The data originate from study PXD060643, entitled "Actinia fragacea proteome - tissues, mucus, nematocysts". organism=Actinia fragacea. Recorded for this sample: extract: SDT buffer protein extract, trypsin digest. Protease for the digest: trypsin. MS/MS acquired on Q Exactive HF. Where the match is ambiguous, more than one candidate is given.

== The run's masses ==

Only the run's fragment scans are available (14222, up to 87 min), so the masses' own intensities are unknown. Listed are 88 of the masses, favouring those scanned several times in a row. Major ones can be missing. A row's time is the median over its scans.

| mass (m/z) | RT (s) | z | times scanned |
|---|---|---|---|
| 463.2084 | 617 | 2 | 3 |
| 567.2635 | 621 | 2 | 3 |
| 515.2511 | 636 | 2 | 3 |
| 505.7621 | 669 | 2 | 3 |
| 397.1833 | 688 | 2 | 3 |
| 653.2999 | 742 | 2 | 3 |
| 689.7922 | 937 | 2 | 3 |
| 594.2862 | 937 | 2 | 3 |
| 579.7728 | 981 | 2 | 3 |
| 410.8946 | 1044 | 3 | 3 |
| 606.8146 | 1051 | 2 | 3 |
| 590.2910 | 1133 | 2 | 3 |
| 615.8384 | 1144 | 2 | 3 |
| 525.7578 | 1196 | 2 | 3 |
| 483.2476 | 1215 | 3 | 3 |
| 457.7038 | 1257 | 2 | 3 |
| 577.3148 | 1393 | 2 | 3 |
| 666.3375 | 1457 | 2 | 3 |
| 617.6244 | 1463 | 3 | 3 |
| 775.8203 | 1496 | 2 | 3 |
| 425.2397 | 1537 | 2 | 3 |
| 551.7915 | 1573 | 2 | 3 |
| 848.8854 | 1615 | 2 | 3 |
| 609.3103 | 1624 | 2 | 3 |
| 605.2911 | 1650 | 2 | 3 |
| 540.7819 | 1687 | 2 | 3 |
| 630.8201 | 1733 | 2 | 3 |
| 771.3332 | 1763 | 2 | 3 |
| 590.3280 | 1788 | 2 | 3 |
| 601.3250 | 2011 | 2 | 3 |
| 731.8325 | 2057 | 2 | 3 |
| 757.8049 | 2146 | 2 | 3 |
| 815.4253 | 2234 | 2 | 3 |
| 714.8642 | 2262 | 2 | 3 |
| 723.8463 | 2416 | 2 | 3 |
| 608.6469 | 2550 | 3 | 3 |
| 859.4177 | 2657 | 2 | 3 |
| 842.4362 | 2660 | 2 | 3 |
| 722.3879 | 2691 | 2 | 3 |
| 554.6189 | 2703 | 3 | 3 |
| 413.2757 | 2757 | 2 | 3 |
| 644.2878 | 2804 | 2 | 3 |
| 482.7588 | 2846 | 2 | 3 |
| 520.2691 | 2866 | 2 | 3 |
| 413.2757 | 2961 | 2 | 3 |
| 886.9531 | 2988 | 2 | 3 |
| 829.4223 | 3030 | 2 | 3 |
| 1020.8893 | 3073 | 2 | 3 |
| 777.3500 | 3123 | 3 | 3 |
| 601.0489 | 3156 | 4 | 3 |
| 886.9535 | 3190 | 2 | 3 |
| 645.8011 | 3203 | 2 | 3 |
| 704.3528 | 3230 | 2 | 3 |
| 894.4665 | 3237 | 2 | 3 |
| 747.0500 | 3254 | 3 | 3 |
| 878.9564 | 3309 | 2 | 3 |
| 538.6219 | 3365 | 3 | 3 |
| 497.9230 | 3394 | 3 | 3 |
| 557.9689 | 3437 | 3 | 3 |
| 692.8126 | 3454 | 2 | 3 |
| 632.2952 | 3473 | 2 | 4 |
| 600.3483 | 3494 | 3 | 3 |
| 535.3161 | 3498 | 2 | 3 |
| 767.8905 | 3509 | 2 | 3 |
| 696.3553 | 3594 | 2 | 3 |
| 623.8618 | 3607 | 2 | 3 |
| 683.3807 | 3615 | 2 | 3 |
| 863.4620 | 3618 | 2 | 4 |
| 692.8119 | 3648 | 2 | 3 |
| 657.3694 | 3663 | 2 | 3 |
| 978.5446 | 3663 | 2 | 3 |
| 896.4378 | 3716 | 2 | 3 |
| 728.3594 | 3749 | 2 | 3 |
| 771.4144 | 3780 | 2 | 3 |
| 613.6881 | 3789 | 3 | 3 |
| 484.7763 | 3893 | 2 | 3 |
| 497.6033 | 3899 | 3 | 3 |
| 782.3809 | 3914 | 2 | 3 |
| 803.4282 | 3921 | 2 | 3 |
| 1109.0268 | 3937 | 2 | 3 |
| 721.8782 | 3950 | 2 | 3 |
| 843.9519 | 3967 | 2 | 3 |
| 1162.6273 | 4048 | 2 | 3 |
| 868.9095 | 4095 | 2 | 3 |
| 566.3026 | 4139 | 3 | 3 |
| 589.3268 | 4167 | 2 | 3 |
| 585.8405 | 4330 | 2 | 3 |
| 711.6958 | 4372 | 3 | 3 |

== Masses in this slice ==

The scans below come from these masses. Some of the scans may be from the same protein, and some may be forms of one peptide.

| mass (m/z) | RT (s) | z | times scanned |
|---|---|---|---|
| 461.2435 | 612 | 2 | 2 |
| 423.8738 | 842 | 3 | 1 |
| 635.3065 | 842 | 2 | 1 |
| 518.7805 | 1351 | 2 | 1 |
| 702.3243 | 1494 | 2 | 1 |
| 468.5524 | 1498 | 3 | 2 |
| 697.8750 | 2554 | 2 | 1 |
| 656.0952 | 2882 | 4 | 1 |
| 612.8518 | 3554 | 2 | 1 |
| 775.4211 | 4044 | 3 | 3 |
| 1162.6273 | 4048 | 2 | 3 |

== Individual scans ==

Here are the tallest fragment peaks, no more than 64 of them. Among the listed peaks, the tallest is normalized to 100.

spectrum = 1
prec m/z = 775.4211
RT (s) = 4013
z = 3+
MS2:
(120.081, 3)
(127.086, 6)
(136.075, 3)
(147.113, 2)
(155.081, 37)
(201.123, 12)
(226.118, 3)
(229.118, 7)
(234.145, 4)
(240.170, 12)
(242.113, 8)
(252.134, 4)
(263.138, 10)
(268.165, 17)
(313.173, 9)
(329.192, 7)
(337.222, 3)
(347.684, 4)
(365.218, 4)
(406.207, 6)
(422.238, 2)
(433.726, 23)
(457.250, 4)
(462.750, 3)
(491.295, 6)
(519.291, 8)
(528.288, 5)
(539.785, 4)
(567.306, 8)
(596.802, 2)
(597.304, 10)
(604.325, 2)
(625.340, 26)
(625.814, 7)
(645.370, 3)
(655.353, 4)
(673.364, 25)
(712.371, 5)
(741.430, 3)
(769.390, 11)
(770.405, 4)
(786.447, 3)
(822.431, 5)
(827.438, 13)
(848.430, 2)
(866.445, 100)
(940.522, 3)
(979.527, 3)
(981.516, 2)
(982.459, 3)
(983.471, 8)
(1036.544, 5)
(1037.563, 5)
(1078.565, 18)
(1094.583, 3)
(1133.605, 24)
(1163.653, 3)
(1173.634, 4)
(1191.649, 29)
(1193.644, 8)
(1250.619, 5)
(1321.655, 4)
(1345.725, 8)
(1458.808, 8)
Fragment matches: y3 329.19, y5 457.25, y6 528.29, y7 625.34, y7++ 313.17, y8 712.37, y9 769.39, y10 866.45, y10++ 433.73, y11 979.53, y12 1036.54, y13 1133.61, y13++ 567.31, b2 155.08, b3 252.13, b5 406.21, b8 673.36, b10 827.44, b13 1078.57, b14 1191.65, b16 1345.73, b17 1458.81, y8-H2O++ 347.68, y10-H2O 848.43, b8-H2O 655.35, b14-H2O 1173.63, a2 127.09, a8 645.37, a14 1163.65, internal PAG 226.12, internal PGS 242.11, internal PGL 268.17, internal PPGL 365.22, internal PGLPG 422.24, internal PGPPGL 519.29
Proposed peptides: {"GPPGPPGLPGPPGLPGLPGSPAGAPGR": 0.95}

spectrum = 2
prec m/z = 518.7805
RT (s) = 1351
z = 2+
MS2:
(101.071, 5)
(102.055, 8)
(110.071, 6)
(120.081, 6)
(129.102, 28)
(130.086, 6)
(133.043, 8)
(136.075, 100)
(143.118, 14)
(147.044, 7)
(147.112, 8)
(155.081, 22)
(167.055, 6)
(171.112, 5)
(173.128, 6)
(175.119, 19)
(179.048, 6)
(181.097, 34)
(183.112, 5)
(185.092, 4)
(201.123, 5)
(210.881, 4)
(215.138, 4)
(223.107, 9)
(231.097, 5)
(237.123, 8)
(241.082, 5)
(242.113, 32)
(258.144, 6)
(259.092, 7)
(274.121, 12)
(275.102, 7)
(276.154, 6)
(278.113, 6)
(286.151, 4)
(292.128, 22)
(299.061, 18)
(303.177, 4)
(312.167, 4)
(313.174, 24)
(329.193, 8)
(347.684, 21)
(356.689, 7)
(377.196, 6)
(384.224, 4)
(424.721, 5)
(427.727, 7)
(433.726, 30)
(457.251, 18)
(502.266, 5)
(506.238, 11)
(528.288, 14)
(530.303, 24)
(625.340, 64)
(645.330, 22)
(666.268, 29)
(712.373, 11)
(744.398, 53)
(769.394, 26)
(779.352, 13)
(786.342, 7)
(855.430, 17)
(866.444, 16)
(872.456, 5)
Against scan 1, the neutral mass is about 1287.70 Da lighter. Recurring here: that scan's y5, y6, y7, y7++, y8, y9, y10 and y10++. Shifted by that mass: that scan's b17 to 171.11 (b2 here).
Fragment matches: y1 175.12, y3 329.19, y5 457.25, y6 528.29, y7 625.34, y7++ 313.17, y8 712.37, y8++ 356.69, y9 769.39, y10 866.44, y10++ 433.73, b2 171.11, y3-NH3 312.17, y8-H2O++ 347.68, y10-H2O++ 424.72, a2 143.12, internal PGS 242.11
Proposed peptides: {"GLPGSPAGAPGR": 0.99}

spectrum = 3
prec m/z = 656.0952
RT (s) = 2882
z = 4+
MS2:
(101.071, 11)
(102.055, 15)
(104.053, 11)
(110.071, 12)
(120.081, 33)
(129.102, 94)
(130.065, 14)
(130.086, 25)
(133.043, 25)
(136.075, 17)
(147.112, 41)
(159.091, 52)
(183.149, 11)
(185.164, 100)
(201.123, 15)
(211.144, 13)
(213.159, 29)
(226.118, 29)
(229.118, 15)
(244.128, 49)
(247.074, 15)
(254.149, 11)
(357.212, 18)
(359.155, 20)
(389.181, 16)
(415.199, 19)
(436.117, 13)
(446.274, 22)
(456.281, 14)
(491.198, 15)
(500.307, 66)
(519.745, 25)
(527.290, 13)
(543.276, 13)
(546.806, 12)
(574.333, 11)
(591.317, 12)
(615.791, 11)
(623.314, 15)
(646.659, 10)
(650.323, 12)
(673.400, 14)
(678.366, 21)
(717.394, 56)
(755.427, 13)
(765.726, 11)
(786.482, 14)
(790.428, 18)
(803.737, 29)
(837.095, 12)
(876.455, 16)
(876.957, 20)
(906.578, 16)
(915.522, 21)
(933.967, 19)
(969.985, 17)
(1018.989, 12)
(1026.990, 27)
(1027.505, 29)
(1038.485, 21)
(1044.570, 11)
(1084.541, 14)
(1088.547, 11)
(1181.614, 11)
Fragment matches: y1 147.11, y3 446.27, y4 574.33, y5 673.40, y6 786.48, y7 915.52, y8 1044.57, y9++ 591.32, y13++ 790.43, y13+++ 527.29, y15++ 876.46, y16++ 933.97, y17+++ 646.66, y18++ 1026.99, y21+++ 803.74, b2 213.16, b4 456.28, b7 755.43, b18+++ 650.32, b20++ 1088.55, y1-H2O 129.10, y1-NH3 130.09, a2 185.16, internal DKI 357.21, imm(Q) 101.07, imm(E) 102.06, imm(H) 110.07, imm(W) 159.09, y15++ isotope 876.96
Proposed peptides: {"LVDKIDAN[Deamidated]GDGKVNHEELVQWIK": 0.95}

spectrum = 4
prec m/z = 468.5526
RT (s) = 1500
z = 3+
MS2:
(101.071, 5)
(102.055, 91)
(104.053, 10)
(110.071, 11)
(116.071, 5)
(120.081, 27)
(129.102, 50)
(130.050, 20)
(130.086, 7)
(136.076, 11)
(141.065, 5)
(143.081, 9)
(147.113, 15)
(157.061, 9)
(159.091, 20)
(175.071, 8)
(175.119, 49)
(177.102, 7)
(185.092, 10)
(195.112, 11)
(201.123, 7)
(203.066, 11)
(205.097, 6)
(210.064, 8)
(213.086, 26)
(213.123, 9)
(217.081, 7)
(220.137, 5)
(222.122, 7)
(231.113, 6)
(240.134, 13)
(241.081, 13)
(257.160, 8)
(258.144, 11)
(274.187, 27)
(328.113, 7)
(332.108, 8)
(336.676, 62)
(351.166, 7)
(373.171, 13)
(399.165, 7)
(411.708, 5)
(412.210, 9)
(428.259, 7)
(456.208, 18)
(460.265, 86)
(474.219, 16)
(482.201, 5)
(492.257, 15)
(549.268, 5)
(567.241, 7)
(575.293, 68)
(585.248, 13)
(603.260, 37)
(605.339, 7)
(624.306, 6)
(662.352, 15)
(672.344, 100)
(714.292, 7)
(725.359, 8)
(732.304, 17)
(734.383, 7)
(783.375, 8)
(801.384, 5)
Fragment matches: y1 175.12, y2 274.19, y3 460.27, y4 575.29, y5 672.34, y5++ 336.68, y6 801.38, b2 258.14, b3 373.17, b4 474.22, b5 603.26, b6 732.30, y2-NH3 257.16, y3-NH3++ 222.12, y6-H2O 783.38, b2-H2O 240.13, b4-H2O 456.21, b5-H2O 585.25, b6-H2O 714.29, internal PD-CO 185.09, internal PD 213.09, internal DT 217.08, internal PDW 399.17, imm(E) 102.06, imm(W) 159.09
Proposed peptides: {"KEDTEEPDWVR": 0.99}

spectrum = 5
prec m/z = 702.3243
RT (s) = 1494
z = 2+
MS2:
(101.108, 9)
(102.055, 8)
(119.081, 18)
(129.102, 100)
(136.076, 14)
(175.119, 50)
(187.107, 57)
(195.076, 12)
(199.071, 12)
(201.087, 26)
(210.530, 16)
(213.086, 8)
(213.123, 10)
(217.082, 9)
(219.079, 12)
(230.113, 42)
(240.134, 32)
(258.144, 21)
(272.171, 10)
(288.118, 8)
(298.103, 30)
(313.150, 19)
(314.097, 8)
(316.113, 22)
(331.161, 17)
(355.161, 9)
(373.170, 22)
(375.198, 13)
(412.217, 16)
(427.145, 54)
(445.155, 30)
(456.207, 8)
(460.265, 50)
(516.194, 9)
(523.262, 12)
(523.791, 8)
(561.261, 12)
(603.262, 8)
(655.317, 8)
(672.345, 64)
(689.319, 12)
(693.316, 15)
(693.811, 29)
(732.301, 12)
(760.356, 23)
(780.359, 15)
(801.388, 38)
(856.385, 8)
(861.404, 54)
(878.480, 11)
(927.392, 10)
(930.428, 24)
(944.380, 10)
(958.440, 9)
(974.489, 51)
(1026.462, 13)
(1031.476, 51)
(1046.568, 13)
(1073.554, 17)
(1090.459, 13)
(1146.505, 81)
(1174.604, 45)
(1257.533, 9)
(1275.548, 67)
Same neutral mass as scan 4, at another charge and at about the same time. Shared peaks include that scan's b2, b3, b5, b6, y1, y3, y5 and y6.
Fragment matches: y1 175.12, y3 460.27, y5 672.35, y6 801.39, y7 930.43, y8 1031.48, y9 1146.51, y10 1275.55, b2 258.14, b3 373.17, b5 603.26, b6 732.30, b8 944.38, y5-NH3 655.32, y10-H2O 1257.53, b2-H2O 240.13, b3-H2O 355.16, b4-H2O 456.21, a1 101.11, precursor-H2O++ 693.32, precursor-NH3++ 693.81, internal DT-H2O 199.07, internal PD 213.09, internal DT 217.08, imm(E) 102.06
Proposed peptides: {"KEDTEEPDWVR": 0.99}
Probable co-eluting peptide: TQTVLTAQADAER/2 at m/z 702.36, with b2 230.11, b3 331.16, y3 375.20, y5 561.26, y6 689.32, y7 760.36, y8 861.40, y9 974.49, y10 1073.55, y11 1174.60

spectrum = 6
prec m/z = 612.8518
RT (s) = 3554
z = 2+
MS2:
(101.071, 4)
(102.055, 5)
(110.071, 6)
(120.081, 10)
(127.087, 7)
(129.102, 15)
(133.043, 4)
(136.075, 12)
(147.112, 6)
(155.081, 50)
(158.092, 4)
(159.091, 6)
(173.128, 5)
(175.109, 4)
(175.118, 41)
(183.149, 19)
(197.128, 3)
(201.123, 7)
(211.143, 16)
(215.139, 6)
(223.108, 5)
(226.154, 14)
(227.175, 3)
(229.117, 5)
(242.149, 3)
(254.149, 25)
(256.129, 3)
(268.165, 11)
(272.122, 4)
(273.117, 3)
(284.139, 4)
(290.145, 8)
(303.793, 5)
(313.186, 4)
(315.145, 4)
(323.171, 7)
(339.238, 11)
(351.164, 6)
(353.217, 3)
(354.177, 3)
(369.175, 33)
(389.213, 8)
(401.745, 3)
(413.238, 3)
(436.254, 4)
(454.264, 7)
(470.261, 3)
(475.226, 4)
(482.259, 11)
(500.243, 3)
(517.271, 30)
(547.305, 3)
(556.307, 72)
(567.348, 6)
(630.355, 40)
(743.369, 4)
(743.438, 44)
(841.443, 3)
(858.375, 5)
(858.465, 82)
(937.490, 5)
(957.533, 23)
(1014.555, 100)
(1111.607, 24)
Fragment matches: none
Proposed peptides: unassigned

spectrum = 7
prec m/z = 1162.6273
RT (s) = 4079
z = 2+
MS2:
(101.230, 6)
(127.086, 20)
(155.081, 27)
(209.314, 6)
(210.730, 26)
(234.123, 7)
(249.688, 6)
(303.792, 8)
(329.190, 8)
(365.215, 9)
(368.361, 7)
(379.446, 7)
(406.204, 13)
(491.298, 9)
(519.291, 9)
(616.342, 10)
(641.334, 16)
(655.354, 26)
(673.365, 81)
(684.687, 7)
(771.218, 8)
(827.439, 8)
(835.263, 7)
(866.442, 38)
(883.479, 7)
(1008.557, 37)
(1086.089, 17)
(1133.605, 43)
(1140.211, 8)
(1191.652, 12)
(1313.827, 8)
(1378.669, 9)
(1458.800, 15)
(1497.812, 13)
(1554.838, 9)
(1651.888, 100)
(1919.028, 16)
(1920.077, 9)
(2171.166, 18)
Fragment matches: y7 641.33, y10 866.44, y13 1133.61, y17 1497.81, y18 1554.84, y19 1651.89, y22 1919.03, y23++ 1008.56, b2 155.08, b5 406.20, b8 673.37, b10 827.44, b14 1191.65, b17 1458.80, b3-H2O 234.12, b8-H2O 655.35, a2 127.09, internal PPGL 365.22, internal PGPPGL 519.29
Proposed peptides: {"GPPGPPGLPGPPGLPGLPGAPAGPSGR": 0.90}

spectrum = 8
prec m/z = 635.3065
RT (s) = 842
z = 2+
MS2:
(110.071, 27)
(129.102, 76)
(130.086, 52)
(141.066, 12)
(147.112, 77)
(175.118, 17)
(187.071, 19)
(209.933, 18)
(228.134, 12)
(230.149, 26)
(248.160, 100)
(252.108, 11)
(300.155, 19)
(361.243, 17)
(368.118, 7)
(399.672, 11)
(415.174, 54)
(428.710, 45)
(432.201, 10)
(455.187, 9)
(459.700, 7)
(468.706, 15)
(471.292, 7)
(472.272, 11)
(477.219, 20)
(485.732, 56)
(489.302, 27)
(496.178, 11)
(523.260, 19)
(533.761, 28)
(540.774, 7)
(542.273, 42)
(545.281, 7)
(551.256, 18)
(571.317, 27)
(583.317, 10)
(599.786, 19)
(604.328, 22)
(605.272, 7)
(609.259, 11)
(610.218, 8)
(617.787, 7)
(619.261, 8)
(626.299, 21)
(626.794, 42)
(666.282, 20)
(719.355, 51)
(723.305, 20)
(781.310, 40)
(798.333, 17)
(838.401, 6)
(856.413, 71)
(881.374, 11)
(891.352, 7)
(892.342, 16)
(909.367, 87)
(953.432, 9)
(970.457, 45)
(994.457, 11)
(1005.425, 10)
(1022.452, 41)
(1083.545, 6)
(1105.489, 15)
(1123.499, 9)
Fragment matches: y1 147.11, y2 248.16, y3 361.24, y4 489.30, y5 604.33, y6 719.36, y7 856.41, y7++ 428.71, y8 970.46, y8++ 485.73, y9 1083.55, y9++ 542.27, y10++ 599.79, b2 187.07, b3 300.16, b5 551.26, b6 666.28, b7 781.31, b8 909.37, b8++ 455.19, b9 1022.45, b10 1123.50, y1-H2O 129.10, y1-NH3 130.09, y2-H2O 230.15, y4-H2O 471.29, y4-NH3 472.27, y7-H2O 838.40, y8-NH3 953.43, y8-NH3++ 477.22, y9-NH3++ 533.76, b8-H2O 891.35, b8-NH3 892.34, b9-NH3 1005.43, b10-H2O 1105.49, a5 523.26, a8 881.37, a9 994.46, precursor-H2O++ 626.30, precursor-NH3++ 626.79, internal IN 228.13, internal NH 252.11, internal HDD 368.12, internal HDDQ 496.18, imm(H) 110.07
Proposed peptides: {"ADINHDDQLTK": 0.99}

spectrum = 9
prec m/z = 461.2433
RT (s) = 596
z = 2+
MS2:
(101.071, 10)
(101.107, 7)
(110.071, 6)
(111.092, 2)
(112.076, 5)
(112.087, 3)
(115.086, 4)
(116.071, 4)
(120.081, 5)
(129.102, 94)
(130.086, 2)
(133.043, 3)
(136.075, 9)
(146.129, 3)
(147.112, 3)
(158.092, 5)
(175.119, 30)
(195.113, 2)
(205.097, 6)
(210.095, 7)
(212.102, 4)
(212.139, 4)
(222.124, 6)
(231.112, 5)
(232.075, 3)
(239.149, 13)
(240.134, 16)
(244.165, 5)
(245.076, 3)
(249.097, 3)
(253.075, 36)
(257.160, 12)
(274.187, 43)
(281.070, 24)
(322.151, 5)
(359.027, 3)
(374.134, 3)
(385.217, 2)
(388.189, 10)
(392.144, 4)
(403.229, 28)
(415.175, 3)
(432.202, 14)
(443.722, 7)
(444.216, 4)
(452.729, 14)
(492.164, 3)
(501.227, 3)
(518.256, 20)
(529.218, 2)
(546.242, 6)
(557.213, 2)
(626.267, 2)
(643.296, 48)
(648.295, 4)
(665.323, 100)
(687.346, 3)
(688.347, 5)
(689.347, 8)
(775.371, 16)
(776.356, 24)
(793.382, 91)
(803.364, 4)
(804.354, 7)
Fragment matches: y1 175.12, y2 274.19, y3 403.23, y4 518.26, y5 665.32, y6 793.38, b2 257.16, b5 648.30, y1-NH3 158.09, y3-H2O 385.22, y4-NH3 501.23, y6-H2O 775.37, y6-NH3 776.36, y6-H2O++ 388.19, b2-H2O 239.15, b2-NH3 240.13, a1 101.11, precursor-NH3++ 452.73, internal DE 245.08, internal FDE-H2O 374.13, internal FDE 392.14, imm(Q) 101.07, imm(R-NH3) 112.09, imm(F) 120.08
Proposed peptides: {"KQFDEVR": 0.99}

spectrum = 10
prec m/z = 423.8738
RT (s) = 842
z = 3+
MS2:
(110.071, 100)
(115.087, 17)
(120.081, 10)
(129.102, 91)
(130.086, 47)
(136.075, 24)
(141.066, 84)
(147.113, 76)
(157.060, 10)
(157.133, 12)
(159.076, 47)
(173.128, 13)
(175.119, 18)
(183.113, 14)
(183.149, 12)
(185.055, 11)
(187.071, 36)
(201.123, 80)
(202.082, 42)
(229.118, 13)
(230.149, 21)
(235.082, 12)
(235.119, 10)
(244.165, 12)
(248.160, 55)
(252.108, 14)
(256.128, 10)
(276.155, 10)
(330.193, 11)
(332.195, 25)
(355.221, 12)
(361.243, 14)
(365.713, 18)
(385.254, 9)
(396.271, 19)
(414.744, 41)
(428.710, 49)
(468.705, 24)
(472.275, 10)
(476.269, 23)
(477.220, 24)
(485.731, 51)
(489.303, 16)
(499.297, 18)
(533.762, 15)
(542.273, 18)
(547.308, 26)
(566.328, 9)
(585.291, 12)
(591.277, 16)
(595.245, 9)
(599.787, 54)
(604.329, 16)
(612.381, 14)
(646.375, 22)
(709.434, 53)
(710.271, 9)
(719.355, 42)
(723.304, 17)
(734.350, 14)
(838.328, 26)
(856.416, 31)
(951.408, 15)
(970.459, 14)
The same neutral mass as scan 8, at another charge and at about the same time. Recurring here: that scan's y5, y6, y7, y7++, y8, y8++, y9++ and y10++.
Fragment matches: y1 147.11, y2 248.16, y3 361.24, y4 489.30, y5 604.33, y6 719.36, y7 856.42, y7++ 428.71, y8 970.46, y8++ 485.73, y9++ 542.27, y10++ 599.79, b2 187.07, y1-H2O 129.10, y1-NH3 130.09, y2-H2O 230.15, y4-NH3 472.28, y8-NH3++ 477.22, y9-NH3++ 533.76, y10-NH3++ 591.28, a2 159.08, internal DI-CO 201.12, internal DI 229.12, internal NH 252.11, imm(H) 110.07
Proposed peptides: {"ADINHDDQLTK": 0.99}

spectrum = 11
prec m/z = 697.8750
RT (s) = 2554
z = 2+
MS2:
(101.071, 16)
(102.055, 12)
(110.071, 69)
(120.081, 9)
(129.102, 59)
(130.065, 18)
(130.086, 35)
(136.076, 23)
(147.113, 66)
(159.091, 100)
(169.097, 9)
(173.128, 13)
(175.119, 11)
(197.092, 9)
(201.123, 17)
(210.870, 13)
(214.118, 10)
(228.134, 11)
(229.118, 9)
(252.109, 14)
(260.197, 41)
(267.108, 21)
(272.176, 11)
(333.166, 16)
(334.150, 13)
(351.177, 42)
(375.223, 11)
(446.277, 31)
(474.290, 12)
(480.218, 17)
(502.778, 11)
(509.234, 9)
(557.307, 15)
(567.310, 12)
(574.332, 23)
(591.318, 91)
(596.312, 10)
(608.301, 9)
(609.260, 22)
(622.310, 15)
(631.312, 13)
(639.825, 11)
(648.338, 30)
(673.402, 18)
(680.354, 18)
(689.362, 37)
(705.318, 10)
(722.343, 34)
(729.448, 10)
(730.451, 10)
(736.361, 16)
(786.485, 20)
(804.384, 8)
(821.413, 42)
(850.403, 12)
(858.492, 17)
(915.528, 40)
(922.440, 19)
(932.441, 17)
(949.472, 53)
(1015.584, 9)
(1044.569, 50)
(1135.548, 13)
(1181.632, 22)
Compared with scan 3, the neutral mass is about 1226.62 Da lighter. Shared peaks include scan 3's y1, y3, y4, y5, y6, y7, y8 and y9++.
Fragment matches: y1 147.11, y2 260.20, y3 446.28, y4 574.33, y5 673.40, y6 786.49, y7 915.53, y8 1044.57, y9 1181.63, y9++ 591.32, y10++ 648.34, b2 214.12, b3 351.18, b4 480.22, b5 609.26, b6 722.34, b7 821.41, b8 949.47, b9 1135.55, y1-H2O 129.10, y1-NH3 130.09, y4-NH3 557.31, y10-NH3++ 639.83, b2-NH3 197.09, b3-H2O 333.17, b3-NH3 334.15, b6-NH3 705.32, b7-NH3 804.38, b8-NH3 932.44, precursor-NH3++ 689.36, internal VQ 228.13, internal NH 252.11, internal HE 267.11, internal HEEL 509.23, imm(Q) 101.07, imm(E) 102.06, imm(H) 110.07, imm(W) 159.09
Proposed peptides: {"VNHEELVQWIK": 0.99}
Probable co-eluting peptide: KPLHTIAENAGVEAALVVEK/3 at m/z 697.06, with y3 375.22, y4 474.29, y7 729.45, y8 858.49

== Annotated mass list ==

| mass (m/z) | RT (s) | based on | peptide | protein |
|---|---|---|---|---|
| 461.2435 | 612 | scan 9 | KQFDEVR | Reticulocalbin-3 (A0A6P8HWS6) |
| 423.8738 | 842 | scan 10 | ADINHDDQLTK | Reticulocalbin-3 (A0A6P8HWS6) |
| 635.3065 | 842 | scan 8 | ADINHDDQLTK | Reticulocalbin-3 (A0A6P8HWS6) |
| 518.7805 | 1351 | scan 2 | GLPGSPAGAPGR | Collagen alpha-1(IX) chain-like (A0A6P8I6A9) |
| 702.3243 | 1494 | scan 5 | KEDTEEPDWVR | Reticulocalbin-3 (A0A6P8HWS6) |
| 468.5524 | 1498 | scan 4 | KEDTEEPDWVR | Reticulocalbin-3 (A0A6P8HWS6) |
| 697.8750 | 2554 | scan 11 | VNHEELVQWIK | Reticulocalbin-3 (A0A6P8HWS6) |
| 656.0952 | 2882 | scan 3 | LVDKIDAN[Deamidated]GDGKVNHEELVQWIK | Reticulocalbin-3 (A0A6P8HWS6) |
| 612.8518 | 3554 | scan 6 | not assigned | - |
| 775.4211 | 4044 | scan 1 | GPPGPPGLPGPPGLPGLPGSPAGAPGR | Collagen alpha-1(IX) chain-like (A0A6P8I6A9) |
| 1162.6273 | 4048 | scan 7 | GPPGPPGLPGPPGLPGLPGAPAGPSGR | - |

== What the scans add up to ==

- Scans 1 and 2: 2 peptides of Collagen alpha-1(IX) chain-like (LOC116296641, A0A6P8I6A9, Actinia tenebrosa). These scans cover residues 338-364 of its 431 residues.
- Scans 3, 4, 5, 8, 9, 10 and 11: 5 peptides of Reticulocalbin-3 (LOC116296008, A0A6P8HWS6, Actinia tenebrosa). These scans cover residues 79-101, 181-191, 242-252 and 256-262 of its 337 residues.